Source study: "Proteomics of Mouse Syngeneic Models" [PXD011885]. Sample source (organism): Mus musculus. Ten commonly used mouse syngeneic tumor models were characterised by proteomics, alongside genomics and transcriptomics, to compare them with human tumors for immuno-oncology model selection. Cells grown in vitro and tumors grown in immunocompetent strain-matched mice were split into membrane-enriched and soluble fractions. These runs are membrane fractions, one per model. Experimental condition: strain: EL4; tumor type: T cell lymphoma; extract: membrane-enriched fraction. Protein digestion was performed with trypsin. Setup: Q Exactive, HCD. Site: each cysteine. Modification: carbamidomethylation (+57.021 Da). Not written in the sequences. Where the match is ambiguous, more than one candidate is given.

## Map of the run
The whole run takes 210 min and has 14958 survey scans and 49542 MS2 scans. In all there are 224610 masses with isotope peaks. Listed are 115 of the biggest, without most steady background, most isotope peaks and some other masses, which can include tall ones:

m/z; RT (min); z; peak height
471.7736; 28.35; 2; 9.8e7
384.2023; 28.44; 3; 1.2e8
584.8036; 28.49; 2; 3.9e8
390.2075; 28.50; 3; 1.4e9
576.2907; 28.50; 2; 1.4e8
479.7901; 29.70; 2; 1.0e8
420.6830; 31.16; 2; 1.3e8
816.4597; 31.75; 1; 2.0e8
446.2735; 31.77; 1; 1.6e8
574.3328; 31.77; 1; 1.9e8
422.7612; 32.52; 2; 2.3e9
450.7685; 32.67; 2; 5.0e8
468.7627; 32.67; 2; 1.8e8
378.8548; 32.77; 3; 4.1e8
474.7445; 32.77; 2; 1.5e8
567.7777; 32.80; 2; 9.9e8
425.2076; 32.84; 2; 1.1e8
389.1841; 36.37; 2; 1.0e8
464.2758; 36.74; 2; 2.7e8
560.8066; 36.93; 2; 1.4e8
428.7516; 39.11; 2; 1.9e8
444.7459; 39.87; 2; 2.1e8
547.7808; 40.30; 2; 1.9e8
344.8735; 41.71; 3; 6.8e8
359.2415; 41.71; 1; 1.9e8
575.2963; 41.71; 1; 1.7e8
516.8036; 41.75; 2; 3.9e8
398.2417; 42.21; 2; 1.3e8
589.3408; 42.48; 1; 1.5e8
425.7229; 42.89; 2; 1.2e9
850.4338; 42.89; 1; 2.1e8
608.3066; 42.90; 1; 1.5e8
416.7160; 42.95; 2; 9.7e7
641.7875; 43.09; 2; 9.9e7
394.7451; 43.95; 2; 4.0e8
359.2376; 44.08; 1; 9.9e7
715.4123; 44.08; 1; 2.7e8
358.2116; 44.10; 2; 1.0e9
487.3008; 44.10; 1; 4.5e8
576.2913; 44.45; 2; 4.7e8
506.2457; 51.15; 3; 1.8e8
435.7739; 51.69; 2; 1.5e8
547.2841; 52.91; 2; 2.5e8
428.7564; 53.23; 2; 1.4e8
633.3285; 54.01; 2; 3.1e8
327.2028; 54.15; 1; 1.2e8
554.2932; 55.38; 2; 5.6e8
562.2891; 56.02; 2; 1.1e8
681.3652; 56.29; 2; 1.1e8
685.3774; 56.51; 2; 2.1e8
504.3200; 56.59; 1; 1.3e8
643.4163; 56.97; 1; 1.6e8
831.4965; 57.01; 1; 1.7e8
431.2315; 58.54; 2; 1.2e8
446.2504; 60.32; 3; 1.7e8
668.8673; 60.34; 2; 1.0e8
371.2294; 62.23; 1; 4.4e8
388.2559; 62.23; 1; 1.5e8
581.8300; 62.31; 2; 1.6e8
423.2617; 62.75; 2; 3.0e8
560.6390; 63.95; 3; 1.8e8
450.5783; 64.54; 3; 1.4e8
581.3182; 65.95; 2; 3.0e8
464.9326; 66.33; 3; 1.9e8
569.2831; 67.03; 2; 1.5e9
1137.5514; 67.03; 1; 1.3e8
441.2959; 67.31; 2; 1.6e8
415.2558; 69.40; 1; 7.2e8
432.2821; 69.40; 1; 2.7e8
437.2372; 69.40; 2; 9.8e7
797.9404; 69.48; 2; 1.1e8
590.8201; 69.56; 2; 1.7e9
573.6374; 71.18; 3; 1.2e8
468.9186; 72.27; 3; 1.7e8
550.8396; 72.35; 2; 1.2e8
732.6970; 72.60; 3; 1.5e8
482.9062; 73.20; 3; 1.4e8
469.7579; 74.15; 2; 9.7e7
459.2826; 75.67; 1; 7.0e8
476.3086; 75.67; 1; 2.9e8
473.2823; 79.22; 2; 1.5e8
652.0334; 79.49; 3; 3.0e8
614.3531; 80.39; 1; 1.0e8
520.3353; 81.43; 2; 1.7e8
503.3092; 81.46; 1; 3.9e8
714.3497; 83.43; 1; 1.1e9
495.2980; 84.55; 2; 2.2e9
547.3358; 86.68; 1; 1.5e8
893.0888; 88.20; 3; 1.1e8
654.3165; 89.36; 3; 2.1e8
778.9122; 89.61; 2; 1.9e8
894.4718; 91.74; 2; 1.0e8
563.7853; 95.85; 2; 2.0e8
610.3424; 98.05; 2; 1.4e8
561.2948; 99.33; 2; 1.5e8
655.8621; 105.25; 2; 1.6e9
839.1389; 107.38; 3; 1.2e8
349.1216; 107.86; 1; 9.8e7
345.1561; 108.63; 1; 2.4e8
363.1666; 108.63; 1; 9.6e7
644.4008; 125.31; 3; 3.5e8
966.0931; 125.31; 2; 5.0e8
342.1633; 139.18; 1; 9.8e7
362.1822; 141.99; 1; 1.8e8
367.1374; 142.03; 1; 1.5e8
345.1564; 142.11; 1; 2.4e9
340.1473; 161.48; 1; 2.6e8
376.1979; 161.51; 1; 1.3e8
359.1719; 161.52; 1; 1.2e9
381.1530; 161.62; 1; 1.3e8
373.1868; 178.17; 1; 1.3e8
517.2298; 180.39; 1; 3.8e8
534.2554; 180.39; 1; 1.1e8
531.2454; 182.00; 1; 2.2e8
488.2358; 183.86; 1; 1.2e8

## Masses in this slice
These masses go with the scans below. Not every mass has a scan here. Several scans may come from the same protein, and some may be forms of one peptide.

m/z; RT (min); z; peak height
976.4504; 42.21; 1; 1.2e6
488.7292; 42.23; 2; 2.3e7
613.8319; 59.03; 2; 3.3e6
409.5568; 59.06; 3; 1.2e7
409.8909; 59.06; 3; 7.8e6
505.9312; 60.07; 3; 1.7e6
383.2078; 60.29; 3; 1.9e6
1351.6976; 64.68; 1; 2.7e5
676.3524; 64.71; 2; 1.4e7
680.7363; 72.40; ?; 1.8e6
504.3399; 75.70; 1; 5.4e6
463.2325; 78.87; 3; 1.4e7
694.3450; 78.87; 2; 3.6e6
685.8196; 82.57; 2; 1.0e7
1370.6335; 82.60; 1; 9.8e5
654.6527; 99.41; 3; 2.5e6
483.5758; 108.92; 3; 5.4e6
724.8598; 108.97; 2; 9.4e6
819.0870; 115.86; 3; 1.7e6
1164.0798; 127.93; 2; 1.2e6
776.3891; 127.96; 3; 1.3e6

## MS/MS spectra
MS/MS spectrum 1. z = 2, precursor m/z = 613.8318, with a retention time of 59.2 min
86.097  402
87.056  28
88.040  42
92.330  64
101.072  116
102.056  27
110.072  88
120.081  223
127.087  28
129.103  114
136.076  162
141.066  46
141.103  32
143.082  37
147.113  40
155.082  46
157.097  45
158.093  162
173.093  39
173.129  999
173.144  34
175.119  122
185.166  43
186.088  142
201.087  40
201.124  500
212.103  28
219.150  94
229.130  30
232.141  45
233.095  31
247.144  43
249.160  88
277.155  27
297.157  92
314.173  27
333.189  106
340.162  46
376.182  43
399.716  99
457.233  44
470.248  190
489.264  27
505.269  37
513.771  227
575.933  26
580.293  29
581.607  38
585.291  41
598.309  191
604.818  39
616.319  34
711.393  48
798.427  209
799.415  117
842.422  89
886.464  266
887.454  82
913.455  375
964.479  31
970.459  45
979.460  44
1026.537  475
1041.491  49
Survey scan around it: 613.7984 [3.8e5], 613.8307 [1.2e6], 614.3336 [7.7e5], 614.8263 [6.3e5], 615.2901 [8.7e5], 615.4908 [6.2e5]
Proposed peptide: TVLDSLQHTGR
Assignment confidence: 0.99
Protein: T-cell surface glycoprotein YE1/48 (Klra1, P20937)
Annotated peaks:
86.097  402 = L/I immonium
87.056  28 = ?
88.040  42 = D immonium
92.330  64 = ?
101.072  116 = Q immonium
102.056  27 = ?
110.072  88 = H immonium
120.081  223 = ?
127.087  28 = ?
129.103  114 = ?
136.076  162 = ?
141.066  46 = ?
141.103  32 = ?
143.082  37 = ?
147.113  40 = ?
155.082  46 = ?
157.097  45 = ?
158.093  162 = y1-17
173.093  39 = ?
173.129  999 = a2
173.144  34 = ?
175.119  122 = y1
185.166  43 = ?
186.088  142 = ?
201.087  40 = ?
201.124  500 = b2
212.103  28 = ?
219.150  94 = ?
229.130  30 = ?
232.141  45 = y2
233.095  31 = ?
247.144  43 = ?
249.160  88 = ?
277.155  27 = ?
297.157  92 = ?
314.173  27 = ?
333.189  106 = y3
340.162  46 = ?
376.182  43 = ?
399.716  99 = y7^2
457.233  44 = y8^2
470.248  190 = y4
489.264  27 = b9-18^2
505.269  37 = ?
513.771  227 = y9^2
575.933  26 = ?
580.293  29 = y5-18
581.607  38 = ?
585.291  41 = ?
598.309  191 = y5
604.818  39 = precursor-18^2
616.319  34 = ?
711.393  48 = y6
798.427  209 = y7
799.415  117 = ?
842.422  89 = ?
886.464  266 = ?
887.454  82 = ?
913.455  375 = y8
964.479  31 = ?
970.459  45 = ?
979.460  44 = ?
1026.537  475 = y9
1041.491  49 = ?

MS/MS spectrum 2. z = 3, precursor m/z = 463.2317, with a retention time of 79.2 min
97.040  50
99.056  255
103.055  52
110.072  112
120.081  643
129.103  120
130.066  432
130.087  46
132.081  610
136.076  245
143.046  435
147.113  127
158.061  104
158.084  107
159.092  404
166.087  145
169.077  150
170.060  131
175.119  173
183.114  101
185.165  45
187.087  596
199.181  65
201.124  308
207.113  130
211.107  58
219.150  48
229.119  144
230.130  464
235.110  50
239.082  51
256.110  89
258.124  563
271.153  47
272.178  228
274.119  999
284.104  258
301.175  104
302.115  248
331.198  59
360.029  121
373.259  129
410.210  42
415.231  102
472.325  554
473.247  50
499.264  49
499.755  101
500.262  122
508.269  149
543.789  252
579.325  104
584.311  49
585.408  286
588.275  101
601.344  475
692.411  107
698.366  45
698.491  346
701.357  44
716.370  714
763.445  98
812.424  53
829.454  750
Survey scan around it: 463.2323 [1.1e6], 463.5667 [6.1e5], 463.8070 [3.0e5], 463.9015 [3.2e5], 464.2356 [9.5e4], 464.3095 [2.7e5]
Proposed peptide: DWAWIDNRPSK
Assignment confidence: 0.99
Protein: T-cell surface glycoprotein YE1/48 (Klra1, P20937) (or a close relative)
Annotated peaks:
97.040  50 = ?
99.056  255 = ?
103.055  52 = ?
110.072  112 = ?
120.081  643 = ?
129.103  120 = y1-18
130.066  432 = ?
130.087  46 = y1-17
132.081  610 = ?
136.076  245 = ?
143.046  435 = ?
147.113  127 = y1
158.061  104 = ?
158.084  107 = ?
159.092  404 = W immonium
166.087  145 = ?
169.077  150 = ?
170.060  131 = ?
175.119  173 = ?
183.114  101 = ?
185.165  45 = ?
187.087  596 = ?
199.181  65 = ?
201.124  308 = ?
207.113  130 = ?
211.107  58 = ?
219.150  48 = ?
229.119  144 = ?
230.130  464 = ?
235.110  50 = ?
239.082  51 = ?
256.110  89 = ?
258.124  563 = ?
271.153  47 = ?
272.178  228 = ?
274.119  999 = a2
284.104  258 = b2-18
301.175  104 = y5^2
302.115  248 = b2
331.198  59 = y3
360.029  121 = ?
373.259  129 = ?
410.210  42 = ?
415.231  102 = y7^2
472.325  554 = ?
473.247  50 = ?
499.264  49 = y8-18^2
499.755  101 = y8-17^2
500.262  122 = ?
508.269  149 = y8^2
543.789  252 = y9^2
579.325  104 = ?
584.311  49 = y5-17
585.408  286 = ?
588.275  101 = ?
601.344  475 = y5
692.411  107 = ?
698.366  45 = y6-18
698.491  346 = ?
701.357  44 = ?
716.370  714 = y6
763.445  98 = ?
812.424  53 = y7-17
829.454  750 = y7

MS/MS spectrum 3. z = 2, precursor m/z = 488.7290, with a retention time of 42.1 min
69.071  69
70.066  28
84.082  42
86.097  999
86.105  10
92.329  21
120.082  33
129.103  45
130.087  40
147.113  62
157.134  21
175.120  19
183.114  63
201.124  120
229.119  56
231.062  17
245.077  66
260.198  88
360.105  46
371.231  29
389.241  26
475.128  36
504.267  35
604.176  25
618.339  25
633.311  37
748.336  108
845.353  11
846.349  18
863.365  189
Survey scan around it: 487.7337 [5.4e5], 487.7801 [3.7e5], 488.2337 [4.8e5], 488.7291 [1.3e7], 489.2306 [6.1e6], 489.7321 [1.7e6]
Proposed peptide: IDDEDELK
Assignment confidence: 0.99
Protein: T-cell surface glycoprotein YE1/48 (Klra1, P20937) (or a close relative)
Annotated peaks:
69.071  69 = ?
70.066  28 = ?
84.082  42 = K-17 immonium
86.097  999 = L/I immonium
86.105  10 = ?
92.329  21 = ?
120.082  33 = ?
129.103  45 = y1-18
130.087  40 = y1-17
147.113  62 = y1
157.134  21 = ?
175.120  19 = ?
183.114  63 = ?
201.124  120 = a2
229.119  56 = b2
231.062  17 = internal DD
245.077  66 = internal DE
260.198  88 = y2
360.105  46 = internal DDE
371.231  29 = y3-18
389.241  26 = y3
475.128  36 = internal DDED
504.267  35 = y4
604.176  25 = ?
618.339  25 = ?
633.311  37 = y5
748.336  108 = y6
845.353  11 = y7-18
846.349  18 = ?
863.365  189 = y7

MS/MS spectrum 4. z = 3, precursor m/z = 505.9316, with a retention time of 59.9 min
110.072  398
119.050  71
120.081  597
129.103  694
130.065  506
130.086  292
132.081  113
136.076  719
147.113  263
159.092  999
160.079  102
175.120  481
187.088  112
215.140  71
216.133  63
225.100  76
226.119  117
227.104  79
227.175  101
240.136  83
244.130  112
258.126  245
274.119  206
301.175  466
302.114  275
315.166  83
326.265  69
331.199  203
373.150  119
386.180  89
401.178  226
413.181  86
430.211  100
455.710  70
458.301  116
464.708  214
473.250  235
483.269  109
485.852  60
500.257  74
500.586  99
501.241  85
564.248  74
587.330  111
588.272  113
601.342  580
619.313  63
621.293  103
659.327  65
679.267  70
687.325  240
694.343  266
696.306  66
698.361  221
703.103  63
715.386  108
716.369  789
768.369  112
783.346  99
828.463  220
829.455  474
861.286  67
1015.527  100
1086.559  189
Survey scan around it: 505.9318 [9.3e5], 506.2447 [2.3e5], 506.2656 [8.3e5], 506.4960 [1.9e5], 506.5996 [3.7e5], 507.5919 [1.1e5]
Against scan 2, the neutral mass is about 128.10 Da heavier. The peaks in common include that scan's y1, y3, y5, y5^2, y6 and y7. Shifted by that mass: that scan's b2 to 430.211 (b3 here).
Proposed peptide: KDWAWIDNRPSK
Assignment confidence: 0.99
Protein: T-cell surface glycoprotein YE1/48 (Klra1, P20937) (or a close relative)
Annotated peaks:
110.072  398 = ?
119.050  71 = ?
120.081  597 = ?
129.103  694 = y1-18
130.065  506 = ?
130.086  292 = y1-17
132.081  113 = ?
136.076  719 = ?
147.113  263 = y1
159.092  999 = W immonium
160.079  102 = ?
175.120  481 = ?
187.088  112 = ?
215.140  71 = ?
216.133  63 = a2
225.100  76 = ?
226.119  117 = b2-18
227.104  79 = b2-17
227.175  101 = ?
240.136  83 = ?
244.130  112 = b2
258.126  245 = internal WA
274.119  206 = internal DW-28
301.175  466 = y5^2
302.114  275 = internal DW
315.166  83 = ?
326.265  69 = ?
331.199  203 = y3
373.150  119 = internal DWA
386.180  89 = internal DNR
401.178  226 = ?
413.181  86 = b3-17
430.211  100 = b3
455.710  70 = ?
458.301  116 = ?
464.708  214 = ?
473.250  235 = ?
483.269  109 = ?
485.852  60 = ?
500.257  74 = precursor-17^3
500.586  99 = ?
501.241  85 = ?
564.248  74 = ?
587.330  111 = ?
588.272  113 = ?
601.342  580 = y5
619.313  63 = ?
621.293  103 = ?
659.327  65 = a5
679.267  70 = ?
687.325  240 = b5
694.343  266 = y11^2
696.306  66 = ?
698.361  221 = y6-18
703.103  63 = ?
715.386  108 = ?
716.369  789 = y6
768.369  112 = ?
783.346  99 = ?
828.463  220 = ?
829.455  474 = y7
861.286  67 = ?
1015.527  100 = y8
1086.559  189 = ?

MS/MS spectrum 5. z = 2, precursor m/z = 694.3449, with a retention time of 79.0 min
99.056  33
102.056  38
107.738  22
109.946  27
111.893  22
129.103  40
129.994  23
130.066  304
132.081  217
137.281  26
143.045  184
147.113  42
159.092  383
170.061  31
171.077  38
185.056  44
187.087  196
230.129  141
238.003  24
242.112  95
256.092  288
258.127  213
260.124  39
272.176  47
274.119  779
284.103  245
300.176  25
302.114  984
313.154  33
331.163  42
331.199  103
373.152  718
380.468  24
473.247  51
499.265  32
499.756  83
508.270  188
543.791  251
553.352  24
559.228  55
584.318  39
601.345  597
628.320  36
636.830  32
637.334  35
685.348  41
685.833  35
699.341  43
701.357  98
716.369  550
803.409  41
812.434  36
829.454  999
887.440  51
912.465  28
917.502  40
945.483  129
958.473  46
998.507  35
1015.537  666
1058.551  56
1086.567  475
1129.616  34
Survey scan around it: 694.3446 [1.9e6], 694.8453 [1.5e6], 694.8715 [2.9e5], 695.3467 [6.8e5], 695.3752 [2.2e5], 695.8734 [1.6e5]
Same neutral mass as scan 2, at another charge and at about the same time. The peaks in common include that scan's b2, y1, y3, y5, y6, y7, y8^2 and y9^2.
Proposed peptide: DWAWIDNRPSK
Assignment confidence: 0.99
Protein: T-cell surface glycoprotein YE1/48 (Klra1, P20937) (or a close relative)
Annotated peaks:
99.056  33 = ?
102.056  38 = ?
107.738  22 = ?
109.946  27 = ?
111.893  22 = ?
129.103  40 = y1-18
129.994  23 = ?
130.066  304 = ?
132.081  217 = ?
137.281  26 = ?
143.045  184 = ?
147.113  42 = y1
159.092  383 = W immonium
170.061  31 = ?
171.077  38 = ?
185.056  44 = ?
187.087  196 = ?
230.129  141 = internal WA-28
238.003  24 = ?
242.112  95 = ?
256.092  288 = ?
258.127  213 = internal WA
260.124  39 = ?
272.176  47 = ?
274.119  779 = a2
284.103  245 = b2-18
300.176  25 = ?
302.114  984 = b2
313.154  33 = ?
331.163  42 = ?
331.199  103 = y3
373.152  718 = b3
380.468  24 = ?
473.247  51 = ?
499.265  32 = y8-18^2
499.756  83 = y8-17^2
508.270  188 = y8^2
543.791  251 = y9^2
553.352  24 = ?
559.228  55 = b4
584.318  39 = y5-17
601.345  597 = y5
628.320  36 = y10-17^2
636.830  32 = y10^2
637.334  35 = y10^2 13C
685.348  41 = ?
685.833  35 = precursor-17^2
699.341  43 = y6-17
701.357  98 = ?
716.369  550 = y6
803.409  41 = ?
812.434  36 = y7-17
829.454  999 = y7
887.440  51 = ?
912.465  28 = ?
917.502  40 = ?
945.483  129 = ?
958.473  46 = ?
998.507  35 = y8-17
1015.537  666 = y8
1058.551  56 = ?
1086.567  475 = y9
1129.616  34 = ?

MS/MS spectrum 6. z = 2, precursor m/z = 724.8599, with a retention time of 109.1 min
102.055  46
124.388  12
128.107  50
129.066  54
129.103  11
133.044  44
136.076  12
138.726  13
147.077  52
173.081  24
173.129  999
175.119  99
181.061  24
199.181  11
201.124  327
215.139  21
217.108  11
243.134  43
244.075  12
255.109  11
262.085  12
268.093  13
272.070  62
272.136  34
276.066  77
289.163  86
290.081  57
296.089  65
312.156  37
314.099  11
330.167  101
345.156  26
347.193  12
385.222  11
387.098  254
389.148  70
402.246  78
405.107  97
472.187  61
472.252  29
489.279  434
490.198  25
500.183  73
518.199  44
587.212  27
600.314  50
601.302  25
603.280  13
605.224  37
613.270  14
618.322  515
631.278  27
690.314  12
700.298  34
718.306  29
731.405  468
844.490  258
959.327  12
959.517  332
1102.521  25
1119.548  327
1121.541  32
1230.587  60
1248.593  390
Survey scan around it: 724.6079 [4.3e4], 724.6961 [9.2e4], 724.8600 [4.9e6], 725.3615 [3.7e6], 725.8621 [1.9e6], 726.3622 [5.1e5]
Proposed peptide: SIECDLLESLNR
Assignment confidence: 0.99
Protein: T-cell surface glycoprotein YE1/48 (Klra1, P20937)
Annotated peaks:
102.055  46 = E immonium
124.388  12 = ?
128.107  50 = ?
129.066  54 = ?
129.103  11 = ?
133.044  44 = C(cam) immonium
136.076  12 = ?
138.726  13 = ?
147.077  52 = ?
173.081  24 = ?
173.129  999 = a2
175.119  99 = y1
181.061  24 = ?
199.181  11 = ?
201.124  327 = b2
215.139  21 = internal IE-28
217.108  11 = ?
243.134  43 = internal IE
244.075  12 = ?
255.109  11 = ?
262.085  12 = internal EC-28
268.093  13 = ?
272.070  62 = internal EC-18
272.136  34 = y2-17
276.066  77 = internal CD
289.163  86 = y2
290.081  57 = internal EC
296.089  65 = ?
312.156  37 = b3-18
314.099  11 = ?
330.167  101 = b3
345.156  26 = ?
347.193  12 = ?
385.222  11 = y3-17
387.098  254 = internal ECD-18
389.148  70 = internal CDL
402.246  78 = y3
405.107  97 = internal ECD
472.187  61 = b4-18
472.252  29 = y4-17
489.279  434 = y4
490.198  25 = b4
500.183  73 = ?
518.199  44 = ?
587.212  27 = b5-18
600.314  50 = y5-18
601.302  25 = ?
603.280  13 = ?
605.224  37 = b5
613.270  14 = ?
618.322  515 = y5
631.278  27 = ?
690.314  12 = a6
700.298  34 = b6-18
718.306  29 = b6
731.405  468 = y6
844.490  258 = y7
959.327  12 = ?
959.517  332 = y8
1102.521  25 = y9-17
1119.548  327 = y9
1121.541  32 = ?
1230.587  60 = y10-18
1248.593  390 = y10

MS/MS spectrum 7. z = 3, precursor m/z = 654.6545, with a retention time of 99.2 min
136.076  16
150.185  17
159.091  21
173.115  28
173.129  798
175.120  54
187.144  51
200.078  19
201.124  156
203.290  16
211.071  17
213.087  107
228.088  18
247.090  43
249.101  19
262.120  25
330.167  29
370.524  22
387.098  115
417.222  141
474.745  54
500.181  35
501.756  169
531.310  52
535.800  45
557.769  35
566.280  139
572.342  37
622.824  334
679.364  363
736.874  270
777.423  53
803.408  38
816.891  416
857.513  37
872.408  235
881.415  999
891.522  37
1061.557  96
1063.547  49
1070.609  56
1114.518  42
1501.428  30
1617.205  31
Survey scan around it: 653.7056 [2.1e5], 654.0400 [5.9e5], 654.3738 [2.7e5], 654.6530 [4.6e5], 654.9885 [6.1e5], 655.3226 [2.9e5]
Relative to scan 6, the neutral mass is about 513.24 Da heavier. The peaks in common include that scan's b2, b3 and y1.
Proposed peptide: SIECDLLESLNRDQNR
Assignment confidence: 0.99
Protein: T-cell surface glycoprotein YE1/48 (Klra1, P20937)
Annotated peaks:
136.076  16 = ?
150.185  17 = ?
159.091  21 = ?
173.115  28 = ?
173.129  798 = a2
175.120  54 = y1
187.144  51 = ?
200.078  19 = ?
201.124  156 = b2
203.290  16 = ?
211.071  17 = ?
213.087  107 = ?
228.088  18 = ?
247.090  43 = ?
249.101  19 = ?
262.120  25 = ?
330.167  29 = b3
370.524  22 = ?
387.098  115 = ?
417.222  141 = y3
474.745  54 = ?
500.181  35 = ?
501.756  169 = y8^2
531.310  52 = ?
535.800  45 = ?
557.769  35 = y9-17^2
566.280  139 = y9^2
572.342  37 = ?
622.824  334 = y10^2
679.364  363 = y11^2
736.874  270 = y12^2
777.423  53 = ?
803.408  38 = ?
816.891  416 = y13^2
857.513  37 = ?
872.408  235 = y14-18^2
881.415  999 = y14^2
891.522  37 = ?
1061.557  96 = ?
1063.547  49 = ?
1070.609  56 = ?
1114.518  42 = y9-17
1501.428  30 = ?
1617.205  31 = ?

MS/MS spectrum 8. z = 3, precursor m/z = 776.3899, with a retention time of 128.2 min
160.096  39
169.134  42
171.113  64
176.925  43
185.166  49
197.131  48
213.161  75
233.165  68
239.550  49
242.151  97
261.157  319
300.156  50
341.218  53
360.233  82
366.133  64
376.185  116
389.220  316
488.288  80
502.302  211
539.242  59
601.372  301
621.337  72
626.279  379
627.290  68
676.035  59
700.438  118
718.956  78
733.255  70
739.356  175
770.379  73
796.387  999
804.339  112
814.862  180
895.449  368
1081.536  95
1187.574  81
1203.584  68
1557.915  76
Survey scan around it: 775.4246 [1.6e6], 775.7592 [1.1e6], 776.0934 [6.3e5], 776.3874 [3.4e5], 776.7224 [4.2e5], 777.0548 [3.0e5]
Proposed peptide: FLQLVVPSDSCWVGLSYDNK
Assignment confidence: 0.99
Protein: T-cell surface glycoprotein YE1/48 (Klra1, P20937)
Annotated peaks:
160.096  39 = ?
169.134  42 = ?
171.113  64 = internal GL
176.925  43 = ?
185.166  49 = internal LV-28
197.131  48 = ?
213.161  75 = internal LV
233.165  68 = a2
239.550  49 = ?
242.151  97 = internal LQ
261.157  319 = b2
300.156  50 = ?
341.218  53 = internal QLV
360.233  82 = ?
366.133  64 = internal SYD
376.185  116 = y3
389.220  316 = b3
488.288  80 = ?
502.302  211 = b4
539.242  59 = y4
601.372  301 = b5
621.337  72 = ?
626.279  379 = y5
627.290  68 = ?
676.035  59 = ?
700.438  118 = b6
718.956  78 = ?
733.255  70 = ?
739.356  175 = y6
770.379  73 = precursor-18^3
796.387  999 = y7
804.339  112 = ?
814.862  180 = ?
895.449  368 = y8
1081.536  95 = y9
1187.574  81 = ?
1203.584  68 = ?
1557.915  76 = ?

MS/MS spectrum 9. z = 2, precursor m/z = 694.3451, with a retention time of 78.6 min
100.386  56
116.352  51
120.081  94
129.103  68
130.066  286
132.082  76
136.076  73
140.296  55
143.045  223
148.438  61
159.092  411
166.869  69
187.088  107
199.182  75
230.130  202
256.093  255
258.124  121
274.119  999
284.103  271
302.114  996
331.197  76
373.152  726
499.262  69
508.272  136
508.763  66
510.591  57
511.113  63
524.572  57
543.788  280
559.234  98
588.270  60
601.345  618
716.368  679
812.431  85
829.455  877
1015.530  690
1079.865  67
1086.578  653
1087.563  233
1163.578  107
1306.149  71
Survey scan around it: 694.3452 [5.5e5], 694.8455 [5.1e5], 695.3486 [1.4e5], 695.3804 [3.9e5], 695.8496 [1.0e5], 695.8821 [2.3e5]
The same precursor as scan 5 and at about the same time. Recurring here: scan 5's y3, y5, y6, y7, y8, y8^2, y9 and y9^2.
Proposed peptide: DWAWIDNRPSK
Assignment confidence: 0.99
Protein: T-cell surface glycoprotein YE1/48 (Klra1, P20937) (or a close relative)
Annotated peaks:
100.386  56 = ?
116.352  51 = ?
120.081  94 = ?
129.103  68 = y1-18
130.066  286 = ?
132.082  76 = ?
136.076  73 = ?
140.296  55 = ?
143.045  223 = ?
148.438  61 = ?
159.092  411 = W immonium
166.869  69 = ?
187.088  107 = ?
199.182  75 = ?
230.130  202 = internal WA-28
256.093  255 = ?
258.124  121 = internal WA
274.119  999 = a2
284.103  271 = b2-18
302.114  996 = b2
331.197  76 = y3
373.152  726 = b3
499.262  69 = y8-18^2
508.272  136 = y8^2
508.763  66 = ?
510.591  57 = ?
511.113  63 = ?
524.572  57 = ?
543.788  280 = y9^2
559.234  98 = b4
588.270  60 = ?
601.345  618 = y5
716.368  679 = y6
812.431  85 = y7-17
829.455  877 = y7
1015.530  690 = y8
1079.865  67 = ?
1086.578  653 = y9
1087.563  233 = ?
1163.578  107 = ?
1306.149  71 = ?

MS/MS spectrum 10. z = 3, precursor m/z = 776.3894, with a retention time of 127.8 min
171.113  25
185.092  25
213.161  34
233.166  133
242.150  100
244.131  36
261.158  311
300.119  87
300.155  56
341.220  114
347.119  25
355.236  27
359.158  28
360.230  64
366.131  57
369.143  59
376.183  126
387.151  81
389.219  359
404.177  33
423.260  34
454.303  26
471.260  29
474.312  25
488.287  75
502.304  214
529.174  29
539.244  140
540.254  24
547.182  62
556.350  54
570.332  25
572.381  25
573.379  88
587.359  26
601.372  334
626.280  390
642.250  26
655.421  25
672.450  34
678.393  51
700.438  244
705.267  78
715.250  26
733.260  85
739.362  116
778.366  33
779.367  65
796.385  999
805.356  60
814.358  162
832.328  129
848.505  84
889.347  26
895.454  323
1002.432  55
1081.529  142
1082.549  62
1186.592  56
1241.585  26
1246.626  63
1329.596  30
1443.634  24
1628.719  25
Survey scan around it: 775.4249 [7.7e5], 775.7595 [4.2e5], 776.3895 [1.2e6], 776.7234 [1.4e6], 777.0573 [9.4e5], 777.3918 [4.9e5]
Same precursor as scan 8 and at about the same time. The peaks in common include scan 8's b6, y3, y4, y5, y6, y7, y8 and y9.
Proposed peptide: FLQLVVPSDSCWVGLSYDNK
Assignment confidence: 0.99
Protein: T-cell surface glycoprotein YE1/48 (Klra1, P20937)
Annotated peaks:
171.113  25 = internal GL
185.092  25 = internal PS
213.161  34 = internal LV
233.166  133 = a2
242.150  100 = internal LQ
244.131  36 = y2-17
261.158  311 = b2
300.119  87 = internal PSD
300.155  56 = ?
341.220  114 = internal QLV
347.119  25 = internal CW
355.236  27 = internal LQL
359.158  28 = y3-17
360.230  64 = ?
366.131  57 = internal SYD
369.143  59 = ?
376.183  126 = y3
387.151  81 = internal PSDS
389.219  359 = b3
404.177  33 = ?
423.260  34 = ?
454.303  26 = internal LQLV
471.260  29 = ?
474.312  25 = a4
488.287  75 = ?
502.304  214 = b4
529.174  29 = ?
539.244  140 = y4
540.254  24 = ?
547.182  62 = internal PSDSC
556.350  54 = ?
570.332  25 = ?
572.381  25 = ?
573.379  88 = a5
587.359  26 = ?
601.372  334 = b5
626.280  390 = y5
642.250  26 = ?
655.421  25 = ?
672.450  34 = a6
678.393  51 = ?
700.438  244 = b6
705.267  78 = ?
715.250  26 = ?
733.260  85 = internal PSDSCW
739.362  116 = y6
778.366  33 = y7-18
779.367  65 = y7-17
796.385  999 = y7
805.356  60 = y14-18^2
814.358  162 = y14^2
832.328  129 = ?
848.505  84 = ?
889.347  26 = ?
895.454  323 = y8
1002.432  55 = ?
1081.529  142 = y9
1082.549  62 = ?
1186.592  56 = ?
1241.585  26 = ?
1246.626  63 = b11
1329.596  30 = ?
1443.634  24 = y12
1628.719  25 = ?

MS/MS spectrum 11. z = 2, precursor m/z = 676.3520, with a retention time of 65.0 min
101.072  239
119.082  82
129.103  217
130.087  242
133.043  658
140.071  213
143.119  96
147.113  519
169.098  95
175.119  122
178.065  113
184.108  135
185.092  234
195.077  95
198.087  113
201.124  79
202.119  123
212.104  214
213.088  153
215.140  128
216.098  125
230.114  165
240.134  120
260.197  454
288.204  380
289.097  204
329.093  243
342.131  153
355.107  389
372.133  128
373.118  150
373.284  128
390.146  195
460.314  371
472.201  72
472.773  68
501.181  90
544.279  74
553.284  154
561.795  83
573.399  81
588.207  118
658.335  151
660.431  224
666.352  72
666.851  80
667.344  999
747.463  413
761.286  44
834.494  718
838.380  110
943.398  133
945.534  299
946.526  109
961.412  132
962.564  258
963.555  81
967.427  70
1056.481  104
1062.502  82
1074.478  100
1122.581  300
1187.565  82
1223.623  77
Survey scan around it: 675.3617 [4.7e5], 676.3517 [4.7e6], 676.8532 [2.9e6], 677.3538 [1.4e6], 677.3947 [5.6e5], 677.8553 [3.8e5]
Proposed peptide: QTCQSSSLSLLK
Assignment confidence: 0.99
Protein: a variant or close relative of T-cell surface glycoprotein YE1/48 (Klra1, P20937)
Annotated peaks:
101.072  239 = a1
119.082  82 = ?
129.103  217 = y1-18
130.087  242 = y1-17
133.043  658 = C(cam) immonium
140.071  213 = ?
143.119  96 = ?
147.113  519 = y1
169.098  95 = ?
175.119  122 = ?
178.065  113 = ?
184.108  135 = ?
185.092  234 = ?
195.077  95 = ?
198.087  113 = internal QS-18
201.124  79 = internal SL
202.119  123 = a2
212.104  214 = b2-18
213.088  153 = b2-17
215.140  128 = ?
216.098  125 = internal QS
230.114  165 = b2
240.134  120 = ?
260.197  454 = y2
288.204  380 = ?
289.097  204 = internal CQ
329.093  243 = ?
342.131  153 = ?
355.107  389 = ?
372.133  128 = b3-18
373.118  150 = b3-17
373.284  128 = y3
390.146  195 = b3
460.314  371 = y4
472.201  72 = ?
472.773  68 = y9-18^2
501.181  90 = b4-17
544.279  74 = ?
553.284  154 = y10-17^2
561.795  83 = y10^2
573.399  81 = y5
588.207  118 = b5-17
658.335  151 = ?
660.431  224 = y6
666.352  72 = ?
666.851  80 = ?
667.344  999 = precursor-18^2
747.463  413 = y7
761.286  44 = b7-18
834.494  718 = y8
838.380  110 = ?
943.398  133 = ?
945.534  299 = y9-17
946.526  109 = ?
961.412  132 = b9-18
962.564  258 = ?
963.555  81 = ?
967.427  70 = ?
1056.481  104 = ?
1062.502  82 = ?
1074.478  100 = ?
1122.581  300 = y10
1187.565  82 = b11-18
1223.623  77 = y11

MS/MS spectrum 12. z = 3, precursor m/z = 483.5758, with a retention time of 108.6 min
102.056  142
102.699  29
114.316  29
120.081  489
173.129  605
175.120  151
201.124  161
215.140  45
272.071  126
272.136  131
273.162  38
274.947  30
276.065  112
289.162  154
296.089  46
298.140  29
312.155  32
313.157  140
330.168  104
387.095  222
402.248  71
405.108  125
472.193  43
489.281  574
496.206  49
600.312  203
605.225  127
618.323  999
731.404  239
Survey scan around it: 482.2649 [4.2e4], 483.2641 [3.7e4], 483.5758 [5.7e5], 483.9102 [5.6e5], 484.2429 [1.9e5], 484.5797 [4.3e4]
The same neutral mass as scan 6, at another charge and at about the same time. Shared peaks include that scan's b3, b5, y1, y2, y3, y4, y5 and y6.
Proposed peptide: SIECDLLESLNR
Assignment confidence: 0.99
Protein: T-cell surface glycoprotein YE1/48 (Klra1, P20937)
Annotated peaks:
102.056  142 = E immonium
102.699  29 = ?
114.316  29 = ?
120.081  489 = ?
173.129  605 = a2
175.120  151 = y1
201.124  161 = b2
215.140  45 = ?
272.071  126 = ?
272.136  131 = y2-17
273.162  38 = ?
274.947  30 = ?
276.065  112 = internal CD
289.162  154 = y2
296.089  46 = ?
298.140  29 = ?
312.155  32 = b3-18
313.157  140 = ?
330.168  104 = b3
387.095  222 = ?
402.248  71 = y3
405.108  125 = internal ECD
472.193  43 = b4-18
489.281  574 = y4
496.206  49 = ?
600.312  203 = y5-18
605.225  127 = b5
618.323  999 = y5
731.404  239 = y6

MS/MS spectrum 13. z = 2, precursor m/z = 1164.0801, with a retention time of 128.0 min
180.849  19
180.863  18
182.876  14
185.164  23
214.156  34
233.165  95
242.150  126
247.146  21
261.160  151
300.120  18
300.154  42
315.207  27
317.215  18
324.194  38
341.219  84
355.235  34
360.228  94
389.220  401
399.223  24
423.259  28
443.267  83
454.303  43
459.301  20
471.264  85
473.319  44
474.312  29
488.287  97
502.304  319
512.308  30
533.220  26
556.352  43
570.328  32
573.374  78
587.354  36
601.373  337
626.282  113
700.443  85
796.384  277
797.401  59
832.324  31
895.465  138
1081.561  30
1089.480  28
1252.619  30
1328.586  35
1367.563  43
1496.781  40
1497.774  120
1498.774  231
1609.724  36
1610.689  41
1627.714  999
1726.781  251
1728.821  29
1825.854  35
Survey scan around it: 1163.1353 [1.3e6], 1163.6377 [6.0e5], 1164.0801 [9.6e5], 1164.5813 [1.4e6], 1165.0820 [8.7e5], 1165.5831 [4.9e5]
The same neutral mass as scan 10, at another charge and at about the same time. The peaks in common include that scan's b2, b3, b4, b5, b6, y5, y7 and y8.
Proposed peptide: FLQLVVPSDSCWVGLSYDNK
Assignment confidence: 0.90
Protein: T-cell surface glycoprotein YE1/48 (Klra1, P20937)
Annotated peaks:
180.849  19 = ?
180.863  18 = ?
182.876  14 = ?
185.164  23 = ?
214.156  34 = internal LQ-28
233.165  95 = a2
242.150  126 = internal LQ
247.146  21 = ?
261.160  151 = b2
300.120  18 = internal PSD
300.154  42 = ?
315.207  27 = ?
317.215  18 = ?
324.194  38 = ?
341.219  84 = internal QLV
355.235  34 = internal LQL
360.228  94 = ?
389.220  401 = b3
399.223  24 = ?
423.259  28 = ?
443.267  83 = ?
454.303  43 = internal LQLV
459.301  20 = ?
471.264  85 = ?
473.319  44 = ?
474.312  29 = a4
488.287  97 = ?
502.304  319 = b4
512.308  30 = ?
533.220  26 = internal SCWV
556.352  43 = ?
570.328  32 = ?
573.374  78 = a5
587.354  36 = ?
601.373  337 = b5
626.282  113 = y5
700.443  85 = b6
796.384  277 = y7
797.401  59 = ?
832.324  31 = ?
895.465  138 = y8
1081.561  30 = ?
1089.480  28 = ?
1252.619  30 = ?
1328.586  35 = y11
1367.563  43 = ?
1496.781  40 = ?
1497.774  120 = ?
1498.774  231 = ?
1609.724  36 = ?
1610.689  41 = y14-17
1627.714  999 = y14
1726.781  251 = y15
1728.821  29 = ?
1825.854  35 = y16

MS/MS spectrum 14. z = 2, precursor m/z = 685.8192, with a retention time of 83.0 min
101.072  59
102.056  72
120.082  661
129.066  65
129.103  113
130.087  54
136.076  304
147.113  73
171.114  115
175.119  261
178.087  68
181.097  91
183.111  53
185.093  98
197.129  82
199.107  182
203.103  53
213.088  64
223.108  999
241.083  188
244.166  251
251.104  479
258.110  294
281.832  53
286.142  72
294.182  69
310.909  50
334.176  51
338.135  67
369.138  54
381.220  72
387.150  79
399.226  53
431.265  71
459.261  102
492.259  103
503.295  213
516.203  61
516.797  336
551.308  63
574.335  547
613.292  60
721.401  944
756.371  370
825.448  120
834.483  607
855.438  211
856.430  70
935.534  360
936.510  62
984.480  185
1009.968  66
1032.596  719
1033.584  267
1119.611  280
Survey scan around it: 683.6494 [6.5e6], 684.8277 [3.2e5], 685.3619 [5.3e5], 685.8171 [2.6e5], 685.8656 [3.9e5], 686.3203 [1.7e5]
Proposed peptide: (ac)-SEQEVTYSMVR
Assignment confidence: 0.99
Protein: T-cell surface glycoprotein YE1/48 (Klra1, P20937)
Annotated peaks:
101.072  59 = Q immonium
102.056  72 = a1
120.082  661 = ?
129.066  65 = ?
129.103  113 = ?
130.087  54 = ?
136.076  304 = Y immonium
147.113  73 = ?
171.114  115 = ?
175.119  261 = y1
178.087  68 = ?
181.097  91 = ?
183.111  53 = ?
185.093  98 = ?
197.129  82 = ?
199.107  182 = ?
203.103  53 = ?
213.088  64 = ?
223.108  999 = ?
241.083  188 = b2-18
244.166  251 = ?
251.104  479 = ?
258.110  294 = ?
281.832  53 = ?
286.142  72 = ?
294.182  69 = ?
310.909  50 = ?
334.176  51 = ?
338.135  67 = ?
369.138  54 = b3-18
381.220  72 = ?
387.150  79 = b3
399.226  53 = ?
431.265  71 = ?
459.261  102 = ?
492.259  103 = y4
503.295  213 = ?
516.203  61 = ?
516.797  336 = ?
551.308  63 = ?
574.335  547 = ?
613.292  60 = ?
721.401  944 = ?
756.371  370 = y6
825.448  120 = ?
834.483  607 = ?
855.438  211 = y7
856.430  70 = ?
935.534  360 = ?
936.510  62 = ?
984.480  185 = y8
1009.968  66 = ?
1032.596  719 = ?
1033.584  267 = ?
1119.611  280 = ?

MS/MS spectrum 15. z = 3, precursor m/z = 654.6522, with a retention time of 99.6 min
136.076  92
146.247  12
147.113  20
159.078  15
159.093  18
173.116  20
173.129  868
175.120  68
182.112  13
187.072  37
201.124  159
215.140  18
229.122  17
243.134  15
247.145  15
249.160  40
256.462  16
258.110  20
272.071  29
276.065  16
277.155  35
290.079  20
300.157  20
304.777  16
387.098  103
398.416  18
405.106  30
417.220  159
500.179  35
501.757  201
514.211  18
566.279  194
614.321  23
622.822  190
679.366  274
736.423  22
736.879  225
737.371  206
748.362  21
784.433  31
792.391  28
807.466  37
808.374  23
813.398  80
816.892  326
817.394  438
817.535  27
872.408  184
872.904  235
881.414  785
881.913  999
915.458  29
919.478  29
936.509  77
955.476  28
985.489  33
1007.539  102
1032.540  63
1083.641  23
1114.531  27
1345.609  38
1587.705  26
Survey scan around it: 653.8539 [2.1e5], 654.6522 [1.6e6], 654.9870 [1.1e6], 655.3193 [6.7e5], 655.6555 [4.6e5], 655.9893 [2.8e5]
Same precursor as scan 7 and at about the same time. The peaks in common include that scan's y3, y8^2, y9^2, y10^2, y11^2, y12^2, y13^2 and y14^2.
Proposed peptide: SIECDLLESLNRDQNR
Assignment confidence: 0.99
Protein: T-cell surface glycoprotein YE1/48 (Klra1, P20937)
Annotated peaks:
136.076  92 = ?
146.247  12 = ?
147.113  20 = ?
159.078  15 = ?
159.093  18 = ?
173.116  20 = ?
173.129  868 = a2
175.120  68 = y1
182.112  13 = ?
187.072  37 = ?
201.124  159 = b2
215.140  18 = internal IE-28
229.122  17 = ?
243.134  15 = internal IE
247.145  15 = ?
249.160  40 = ?
256.462  16 = ?
258.110  20 = ?
272.071  29 = internal EC-18
276.065  16 = internal CD
277.155  35 = ?
290.079  20 = internal EC
300.157  20 = ?
304.777  16 = ?
387.098  103 = internal ECD-18
398.416  18 = ?
405.106  30 = internal ECD
417.220  159 = y3
500.179  35 = ?
501.757  201 = y8^2
514.211  18 = ?
566.279  194 = y9^2
614.321  23 = ?
622.822  190 = y10^2
679.366  274 = y11^2
736.423  22 = ?
736.879  225 = y12^2
737.371  206 = ?
748.362  21 = ?
784.433  31 = ?
792.391  28 = ?
807.466  37 = ?
808.374  23 = y13-17^2
813.398  80 = ?
816.892  326 = y13^2
817.394  438 = y13^2 13C
817.535  27 = ?
872.408  184 = y14-18^2
872.904  235 = y14-17^2
881.414  785 = y14^2
881.913  999 = y14^2 13C
915.458  29 = ?
919.478  29 = ?
936.509  77 = ?
955.476  28 = ?
985.489  33 = y8-17
1007.539  102 = ?
1032.540  63 = ?
1083.641  23 = ?
1114.531  27 = y9-17
1345.609  38 = ?
1587.705  26 = ?

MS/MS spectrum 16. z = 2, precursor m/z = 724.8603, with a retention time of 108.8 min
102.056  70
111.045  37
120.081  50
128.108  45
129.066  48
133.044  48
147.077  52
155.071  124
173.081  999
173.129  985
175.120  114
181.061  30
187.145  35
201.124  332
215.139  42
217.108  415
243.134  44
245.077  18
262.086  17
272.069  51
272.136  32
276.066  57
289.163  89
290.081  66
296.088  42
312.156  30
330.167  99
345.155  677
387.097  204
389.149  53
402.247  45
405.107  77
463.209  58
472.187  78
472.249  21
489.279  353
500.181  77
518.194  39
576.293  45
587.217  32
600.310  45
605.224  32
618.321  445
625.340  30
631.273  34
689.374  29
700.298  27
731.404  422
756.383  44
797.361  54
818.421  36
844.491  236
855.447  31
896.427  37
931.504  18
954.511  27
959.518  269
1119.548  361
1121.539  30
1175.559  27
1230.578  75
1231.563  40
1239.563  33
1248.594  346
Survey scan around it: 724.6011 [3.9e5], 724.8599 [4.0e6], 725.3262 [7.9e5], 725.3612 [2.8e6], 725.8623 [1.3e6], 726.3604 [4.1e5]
Same neutral mass as scan 12, in a different charge state and at about the same time. Recurring here: scan 12's b3, b5, y1, y2, y3, y4, y5 and y6.
Proposed peptide: SIECDLLESLNR
Assignment confidence: 0.99
Protein: T-cell surface glycoprotein YE1/48 (Klra1, P20937)
Annotated peaks:
102.056  70 = E immonium
111.045  37 = ?
120.081  50 = ?
128.108  45 = ?
129.066  48 = ?
133.044  48 = C(cam) immonium
147.077  52 = ?
155.071  124 = ?
173.081  999 = ?
173.129  985 = a2
175.120  114 = y1
181.061  30 = ?
187.145  35 = ?
201.124  332 = b2
215.139  42 = internal IE-28
217.108  415 = ?
243.134  44 = internal IE
245.077  18 = ?
262.086  17 = internal EC-28
272.069  51 = internal EC-18
272.136  32 = y2-17
276.066  57 = internal CD
289.163  89 = y2
290.081  66 = internal EC
296.088  42 = ?
312.156  30 = b3-18
330.167  99 = b3
345.155  677 = ?
387.097  204 = internal ECD-18
389.149  53 = internal CDL
402.247  45 = y3
405.107  77 = internal ECD
463.209  58 = ?
472.187  78 = b4-18
472.249  21 = y4-17
489.279  353 = y4
500.181  77 = ?
518.194  39 = internal IECD
576.293  45 = ?
587.217  32 = b5-18
600.310  45 = y5-18
605.224  32 = b5
618.321  445 = y5
625.340  30 = ?
631.273  34 = ?
689.374  29 = ?
700.298  27 = b6-18
731.404  422 = y6
756.383  44 = ?
797.361  54 = ?
818.421  36 = ?
844.491  236 = y7
855.447  31 = ?
896.427  37 = ?
931.504  18 = ?
954.511  27 = ?
959.518  269 = y8
1119.548  361 = y9
1121.539  30 = ?
1175.559  27 = ?
1230.578  75 = y10-18
1231.563  40 = y10-17
1239.563  33 = ?
1248.594  346 = y10

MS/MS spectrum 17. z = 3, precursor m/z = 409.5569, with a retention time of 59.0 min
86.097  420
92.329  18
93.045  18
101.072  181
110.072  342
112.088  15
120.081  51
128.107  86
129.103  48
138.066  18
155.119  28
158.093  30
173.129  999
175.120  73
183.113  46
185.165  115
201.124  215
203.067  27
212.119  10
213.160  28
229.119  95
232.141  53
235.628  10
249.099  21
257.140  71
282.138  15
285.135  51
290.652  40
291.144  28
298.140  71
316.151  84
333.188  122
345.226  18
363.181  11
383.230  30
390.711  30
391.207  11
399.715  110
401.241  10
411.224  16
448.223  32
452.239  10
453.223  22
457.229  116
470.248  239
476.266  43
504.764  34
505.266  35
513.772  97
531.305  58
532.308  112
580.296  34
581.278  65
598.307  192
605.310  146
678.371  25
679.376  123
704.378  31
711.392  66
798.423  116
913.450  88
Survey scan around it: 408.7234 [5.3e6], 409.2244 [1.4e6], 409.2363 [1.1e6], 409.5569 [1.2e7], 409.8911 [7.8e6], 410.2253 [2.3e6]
The same neutral mass as scan 1, at another charge and at about the same time. Shared peaks include scan 1's y4, y5, y6, y7, y7^2, y8, y8^2 and y9^2.
Proposed peptide: TVLDSLQHTGR
Assignment confidence: 0.99
Protein: T-cell surface glycoprotein YE1/48 (Klra1, P20937)
Annotated peaks:
86.097  420 = L/I immonium
92.329  18 = ?
93.045  18 = ?
101.072  181 = Q immonium
110.072  342 = H immonium
112.088  15 = R-17 immonium
120.081  51 = ?
128.107  86 = ?
129.103  48 = ?
138.066  18 = ?
155.119  28 = ?
158.093  30 = y1-17
173.129  999 = a2
175.120  73 = y1
183.113  46 = b2-18
185.165  115 = internal VL-28
201.124  215 = b2
203.067  27 = internal DS
212.119  10 = ?
213.160  28 = internal VL
229.119  95 = internal LD
232.141  53 = y2
235.628  10 = y4^2
249.099  21 = ?
257.140  71 = ?
282.138  15 = ?
285.135  51 = ?
290.652  40 = y5-18^2
291.144  28 = y5-17^2
298.140  71 = internal LDS-18
316.151  84 = internal LDS
333.188  122 = y3
345.226  18 = ?
363.181  11 = ?
383.230  30 = ?
390.711  30 = y7-18^2
391.207  11 = ?
399.715  110 = y7^2
401.241  10 = ?
411.224  16 = b4-18
448.223  32 = y8-18^2
452.239  10 = y4-18
453.223  22 = y4-17
457.229  116 = y8^2
470.248  239 = y4
476.266  43 = ?
504.764  34 = y9-18^2
505.266  35 = y9-18^2 13C
513.772  97 = y9^2
531.305  58 = ?
532.308  112 = ?
580.296  34 = y5-18
581.278  65 = y5-17
598.307  192 = y5
605.310  146 = ?
678.371  25 = ?
679.376  123 = ?
704.378  31 = ?
711.392  66 = y6
798.423  116 = y7
913.450  88 = y8

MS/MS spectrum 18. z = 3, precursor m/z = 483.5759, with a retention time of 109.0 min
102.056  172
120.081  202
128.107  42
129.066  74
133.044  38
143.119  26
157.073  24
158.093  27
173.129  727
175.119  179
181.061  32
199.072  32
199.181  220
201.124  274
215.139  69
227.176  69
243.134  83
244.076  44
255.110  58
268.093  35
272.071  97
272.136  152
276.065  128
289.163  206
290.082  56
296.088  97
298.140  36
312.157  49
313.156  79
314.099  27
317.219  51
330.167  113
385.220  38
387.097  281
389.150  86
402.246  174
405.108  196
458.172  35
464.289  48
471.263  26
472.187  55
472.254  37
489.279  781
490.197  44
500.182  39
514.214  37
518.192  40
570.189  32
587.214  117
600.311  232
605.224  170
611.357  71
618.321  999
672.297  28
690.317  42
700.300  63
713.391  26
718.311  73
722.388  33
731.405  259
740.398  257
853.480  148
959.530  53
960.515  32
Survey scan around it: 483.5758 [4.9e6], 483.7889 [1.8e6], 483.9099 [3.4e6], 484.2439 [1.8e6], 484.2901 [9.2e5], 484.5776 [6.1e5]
Same neutral mass as scan 16, at another charge and at about the same time. The peaks in common include that scan's b3, b5, y1, y2, y3, y4, y5 and y6.
Proposed peptide: SIECDLLESLNR
Assignment confidence: 0.99
Protein: T-cell surface glycoprotein YE1/48 (Klra1, P20937)
Annotated peaks:
102.056  172 = E immonium
120.081  202 = ?
128.107  42 = ?
129.066  74 = ?
133.044  38 = C(cam) immonium
143.119  26 = ?
157.073  24 = ?
158.093  27 = y1-17
173.129  727 = a2
175.119  179 = y1
181.061  32 = ?
199.072  32 = ?
199.181  220 = ?
201.124  274 = b2
215.139  69 = internal IE-28
227.176  69 = ?
243.134  83 = internal IE
244.076  44 = ?
255.110  58 = ?
268.093  35 = ?
272.071  97 = internal EC-18
272.136  152 = y2-17
276.065  128 = internal CD
289.163  206 = y2
290.082  56 = internal EC
296.088  97 = ?
298.140  36 = ?
312.157  49 = b3-18
313.156  79 = ?
314.099  27 = ?
317.219  51 = ?
330.167  113 = b3
385.220  38 = y3-17
387.097  281 = internal ECD-18
389.150  86 = internal CDL
402.246  174 = y3
405.108  196 = internal ECD
458.172  35 = ?
464.289  48 = ?
471.263  26 = y4-18
472.187  55 = b4-18
472.254  37 = y4-17
489.279  781 = y4
490.197  44 = b4
500.182  39 = ?
514.214  37 = ?
518.192  40 = internal IECD
570.189  32 = ?
587.214  117 = b5-18
600.311  232 = y5-18
605.224  170 = b5
611.357  71 = ?
618.321  999 = y5
672.297  28 = ?
690.317  42 = a6
700.300  63 = b6-18
713.391  26 = y6-18
718.311  73 = b6
722.388  33 = ?
731.405  259 = y6
740.398  257 = ?
853.480  148 = ?
959.530  53 = ?
960.515  32 = ?
Likely also present: ILEFFGLK, 2+, precursor 483.79. Ions: b2 227.176, y3 317.219, y4 464.289, y5 611.357, y6 740.398, y7 853.480

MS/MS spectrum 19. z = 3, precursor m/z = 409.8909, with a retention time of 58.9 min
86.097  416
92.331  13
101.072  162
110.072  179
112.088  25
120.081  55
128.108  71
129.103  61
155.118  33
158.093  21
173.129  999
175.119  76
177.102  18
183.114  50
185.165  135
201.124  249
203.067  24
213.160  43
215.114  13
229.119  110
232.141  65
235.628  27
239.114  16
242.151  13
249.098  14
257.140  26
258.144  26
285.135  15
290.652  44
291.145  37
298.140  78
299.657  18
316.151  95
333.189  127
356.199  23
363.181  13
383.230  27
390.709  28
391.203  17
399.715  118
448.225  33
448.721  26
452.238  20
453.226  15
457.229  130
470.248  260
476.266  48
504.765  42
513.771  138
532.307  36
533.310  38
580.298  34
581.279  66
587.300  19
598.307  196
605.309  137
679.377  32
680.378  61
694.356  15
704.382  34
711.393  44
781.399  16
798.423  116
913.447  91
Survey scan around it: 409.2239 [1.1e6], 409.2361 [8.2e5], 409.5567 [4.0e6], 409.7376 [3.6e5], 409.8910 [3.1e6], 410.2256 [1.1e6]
Proposed peptide: TVLDSLQHTGR via the M+1 peak
Assignment confidence: 0.99
Protein: T-cell surface glycoprotein YE1/48 (Klra1, P20937)
Annotated peaks:
86.097  416 = L/I immonium
92.331  13 = ?
101.072  162 = Q immonium
110.072  179 = H immonium
112.088  25 = R-17 immonium
120.081  55 = ?
128.108  71 = ?
129.103  61 = ?
155.118  33 = ?
158.093  21 = y1-17
173.129  999 = a2
175.119  76 = y1
177.102  18 = ?
183.114  50 = b2-18
185.165  135 = internal VL-28
201.124  249 = b2
203.067  24 = internal DS
213.160  43 = internal VL
215.114  13 = y2-17
229.119  110 = internal LD
232.141  65 = y2
235.628  27 = y4^2
239.114  16 = internal HT
242.151  13 = internal LQ
249.098  14 = ?
257.140  26 = ?
258.144  26 = ?
285.135  15 = ?
290.652  44 = y5-18^2
291.145  37 = y5-17^2
298.140  78 = internal LDS-18
299.657  18 = y5^2
316.151  95 = internal LDS
333.189  127 = y3
356.199  23 = y6^2
363.181  13 = ?
383.230  27 = ?
390.709  28 = y7-18^2
391.203  17 = y7-17^2
399.715  118 = y7^2
448.225  33 = y8-18^2
448.721  26 = ?
452.238  20 = y4-18
453.226  15 = y4-17
457.229  130 = y8^2
470.248  260 = y4
476.266  48 = ?
504.765  42 = y9-18^2
513.771  138 = y9^2
532.307  36 = ?
533.310  38 = ?
580.298  34 = y5-18
581.279  66 = y5-17
587.300  19 = ?
598.307  196 = y5
605.309  137 = ?
679.377  32 = ?
680.378  61 = ?
694.356  15 = ?
704.382  34 = ?
711.393  44 = y6
781.399  16 = y7-17
798.423  116 = y7
913.447  91 = y8

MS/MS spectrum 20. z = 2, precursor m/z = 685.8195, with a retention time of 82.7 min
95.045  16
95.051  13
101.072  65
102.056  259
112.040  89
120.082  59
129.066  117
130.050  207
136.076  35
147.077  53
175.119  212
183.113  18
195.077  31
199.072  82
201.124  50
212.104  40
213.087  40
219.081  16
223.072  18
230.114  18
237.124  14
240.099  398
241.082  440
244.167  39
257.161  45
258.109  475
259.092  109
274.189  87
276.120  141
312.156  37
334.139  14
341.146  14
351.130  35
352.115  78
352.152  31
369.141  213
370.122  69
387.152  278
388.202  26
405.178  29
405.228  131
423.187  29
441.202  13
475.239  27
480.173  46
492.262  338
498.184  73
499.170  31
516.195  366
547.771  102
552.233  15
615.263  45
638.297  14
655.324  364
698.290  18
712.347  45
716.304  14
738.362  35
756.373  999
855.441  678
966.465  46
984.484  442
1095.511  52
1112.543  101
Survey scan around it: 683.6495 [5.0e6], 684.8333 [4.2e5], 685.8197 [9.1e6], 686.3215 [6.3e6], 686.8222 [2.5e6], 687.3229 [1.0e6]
Same precursor as scan 14 and at about the same time. Shared peaks include scan 14's b3, y1, y4, y6, y7 and y8.
Proposed peptide: (ac)-SEQEVTYSMVR
Assignment confidence: 0.99
Protein: T-cell surface glycoprotein YE1/48 (Klra1, P20937)
Annotated peaks:
95.045  16 = ?
95.051  13 = ?
101.072  65 = Q immonium
102.056  259 = a1
112.040  89 = ?
120.082  59 = ?
129.066  117 = ?
130.050  207 = b1
136.076  35 = Y immonium
147.077  53 = ?
175.119  212 = y1
183.113  18 = internal VT-18
195.077  31 = ?
199.072  82 = ?
201.124  50 = internal VT
212.104  40 = ?
213.087  40 = ?
219.081  16 = internal SM
223.072  18 = ?
230.114  18 = internal EQ-28
237.124  14 = ?
240.099  398 = internal EQ-18
241.082  440 = b2-18
244.167  39 = ?
257.161  45 = y2-17
258.109  475 = internal EQ
259.092  109 = b2
274.189  87 = y2
276.120  141 = ?
312.156  37 = ?
334.139  14 = internal TYS-18
341.146  14 = ?
351.130  35 = ?
352.115  78 = ?
352.152  31 = internal TYS
369.141  213 = b3-18
370.122  69 = b3-17
387.152  278 = b3
388.202  26 = y3-17
405.178  29 = ?
405.228  131 = y3
423.187  29 = ?
441.202  13 = ?
475.239  27 = y4-17
480.173  46 = ?
492.262  338 = y4
498.184  73 = b4-18
499.170  31 = b4-17
516.195  366 = b4
547.771  102 = y9-18^2
552.233  15 = ?
615.263  45 = b5
638.297  14 = y5-17
655.324  364 = y5
698.290  18 = ?
712.347  45 = ?
716.304  14 = ?
738.362  35 = y6-18
756.373  999 = y6
855.441  678 = y7
966.465  46 = y8-18
984.484  442 = y8
1095.511  52 = y9-17
1112.543  101 = y9

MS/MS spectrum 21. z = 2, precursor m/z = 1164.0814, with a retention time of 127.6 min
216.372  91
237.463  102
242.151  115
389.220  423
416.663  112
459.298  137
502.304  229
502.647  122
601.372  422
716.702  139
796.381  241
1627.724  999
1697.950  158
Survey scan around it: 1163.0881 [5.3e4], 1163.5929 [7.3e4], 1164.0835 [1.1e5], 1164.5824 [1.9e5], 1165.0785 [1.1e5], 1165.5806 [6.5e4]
Same neutral mass as scan 8, in a different charge state. Shared peaks include scan 8's b3, b4, b5 and y7.
Proposed peptide: FLQLVVPSDSCWVGLSYDNK
Assignment confidence: 0.90
Protein: T-cell surface glycoprotein YE1/48 (Klra1, P20937)
Annotated peaks:
216.372  91 = ?
237.463  102 = ?
242.151  115 = internal LQ
389.220  423 = b3
416.663  112 = ?
459.298  137 = ?
502.304  229 = b4
502.647  122 = ?
601.372  422 = b5
716.702  139 = ?
796.381  241 = y7
1627.724  999 = y14
1697.950  158 = ?

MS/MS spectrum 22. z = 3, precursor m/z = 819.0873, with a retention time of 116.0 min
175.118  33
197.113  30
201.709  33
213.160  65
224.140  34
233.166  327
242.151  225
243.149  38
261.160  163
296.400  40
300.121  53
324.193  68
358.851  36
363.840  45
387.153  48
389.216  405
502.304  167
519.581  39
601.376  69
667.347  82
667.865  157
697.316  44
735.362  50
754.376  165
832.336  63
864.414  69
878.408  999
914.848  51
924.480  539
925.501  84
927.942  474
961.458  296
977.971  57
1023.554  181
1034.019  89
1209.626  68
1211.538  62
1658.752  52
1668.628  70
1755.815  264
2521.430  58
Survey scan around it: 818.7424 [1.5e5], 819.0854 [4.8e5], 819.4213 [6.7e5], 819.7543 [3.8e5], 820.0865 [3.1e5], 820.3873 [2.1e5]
Compared with scan 21, the neutral mass is about 128.09 Da heavier. Recurring here: scan 21's b3, b4 and b5. Moved by the same mass: scan 21's y7 to 924.480 (y8 here), y14 to 1755.815 (y15 here).
Proposed peptide: FLQLVVPSDSCWVGLSYDNKK
Assignment confidence: 0.99
Protein: T-cell surface glycoprotein YE1/48 (Klra1, P20937)
Annotated peaks:
175.118  33 = ?
197.113  30 = ?
201.709  33 = ?
213.160  65 = internal LV
224.140  34 = ?
233.166  327 = a2
242.151  225 = internal LQ
243.149  38 = b2-18
261.160  163 = b2
296.400  40 = ?
300.121  53 = internal PSD
324.193  68 = ?
358.851  36 = ?
363.840  45 = ?
387.153  48 = internal PSDS
389.216  405 = b3
502.304  167 = b4
519.581  39 = ?
601.376  69 = b5
667.347  82 = y5
667.865  157 = ?
697.316  44 = ?
735.362  50 = ?
754.376  165 = y6
832.336  63 = ?
864.414  69 = ?
878.408  999 = y15^2
914.848  51 = ?
924.480  539 = y8
925.501  84 = ?
927.942  474 = y16^2
961.458  296 = ?
977.971  57 = ?
1023.554  181 = y9
1034.019  89 = y18^2
1209.626  68 = y10
1211.538  62 = ?
1658.752  52 = y14
1668.628  70 = ?
1755.815  264 = y15
2521.430  58 = ?

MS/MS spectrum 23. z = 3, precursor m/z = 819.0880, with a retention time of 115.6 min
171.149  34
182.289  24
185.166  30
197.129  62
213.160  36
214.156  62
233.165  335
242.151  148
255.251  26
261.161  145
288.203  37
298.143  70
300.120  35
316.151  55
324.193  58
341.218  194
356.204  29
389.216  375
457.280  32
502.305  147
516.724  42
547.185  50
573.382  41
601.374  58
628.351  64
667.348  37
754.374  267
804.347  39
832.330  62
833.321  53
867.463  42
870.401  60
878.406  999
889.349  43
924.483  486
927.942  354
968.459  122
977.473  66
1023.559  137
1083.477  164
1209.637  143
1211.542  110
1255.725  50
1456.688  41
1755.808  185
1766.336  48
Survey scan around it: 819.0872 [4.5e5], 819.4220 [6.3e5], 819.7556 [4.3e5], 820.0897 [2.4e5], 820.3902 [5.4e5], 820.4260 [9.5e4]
The same precursor as scan 22 and at about the same time. Shared peaks include scan 22's y5, y6, y8, y9, y10, y15, y15^2 and y16^2.
Proposed peptide: FLQLVVPSDSCWVGLSYDNKK
Assignment confidence: 0.99
Protein: T-cell surface glycoprotein YE1/48 (Klra1, P20937)
Annotated peaks:
171.149  34 = ?
182.289  24 = ?
185.166  30 = internal LV-28
197.129  62 = internal VP
213.160  36 = internal LV
214.156  62 = internal LQ-28
233.165  335 = a2
242.151  148 = internal LQ
255.251  26 = ?
261.161  145 = b2
288.203  37 = ?
298.143  70 = ?
300.120  35 = internal PSD
316.151  55 = ?
324.193  58 = ?
341.218  194 = internal QLV
356.204  29 = ?
389.216  375 = b3
457.280  32 = ?
502.305  147 = b4
516.724  42 = ?
547.185  50 = internal PSDSC
573.382  41 = a5
601.374  58 = b5
628.351  64 = ?
667.348  37 = y5
754.374  267 = y6
804.347  39 = ?
832.330  62 = ?
833.321  53 = ?
867.463  42 = y7
870.401  60 = ?
878.406  999 = y15^2
889.349  43 = ?
924.483  486 = y8
927.942  354 = y16^2
968.459  122 = y17-18^2
977.473  66 = y17^2
1023.559  137 = y9
1083.477  164 = ?
1209.637  143 = y10
1211.542  110 = ?
1255.725  50 = ?
1456.688  41 = y12
1755.808  185 = y15
1766.336  48 = ?

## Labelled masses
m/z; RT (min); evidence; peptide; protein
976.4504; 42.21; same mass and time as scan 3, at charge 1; IDDEDELK; Klra1 (or a close relative)
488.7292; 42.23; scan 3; IDDEDELK; Klra1 (or a close relative)
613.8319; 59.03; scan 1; TVLDSLQHTGR; Klra1
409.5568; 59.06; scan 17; TVLDSLQHTGR; Klra1
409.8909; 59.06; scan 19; TVLDSLQHTGR via the M+1 peak; Klra1
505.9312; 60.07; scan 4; KDWAWIDNRPSK; Klra1 (or a close relative)
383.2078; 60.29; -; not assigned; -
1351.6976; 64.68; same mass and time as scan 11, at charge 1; QTCQSSSLSLLK; a variant or close relative of Klra1
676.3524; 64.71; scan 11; QTCQSSSLSLLK; a variant or close relative of Klra1
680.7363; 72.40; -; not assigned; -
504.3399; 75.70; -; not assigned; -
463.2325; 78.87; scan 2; DWAWIDNRPSK; Klra1 (or a close relative)
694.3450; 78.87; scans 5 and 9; DWAWIDNRPSK; Klra1 (or a close relative)
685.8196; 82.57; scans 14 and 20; (ac)-SEQEVTYSMVR; Klra1
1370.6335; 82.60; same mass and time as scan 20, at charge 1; (ac)-SEQEVTYSMVR; Klra1
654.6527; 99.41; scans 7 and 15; SIECDLLESLNRDQNR; Klra1
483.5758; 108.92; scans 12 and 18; SIECDLLESLNR; Klra1
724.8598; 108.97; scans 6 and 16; SIECDLLESLNR; Klra1
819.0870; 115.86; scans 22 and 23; FLQLVVPSDSCWVGLSYDNKK; Klra1
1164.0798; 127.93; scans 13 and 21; FLQLVVPSDSCWVGLSYDNK; Klra1
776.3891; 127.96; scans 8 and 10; FLQLVVPSDSCWVGLSYDNK; Klra1

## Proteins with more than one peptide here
- Scans 1, 2, 3, 4, 5, 6, 7, 8, 9, 10, 11, 12, 13, 14, 15, 16, 17, 18, 19, 20, 21, 22 and 23: 10 peptides of T-cell surface glycoprotein YE1/48 (Klra1, P20937) or of its close relatives.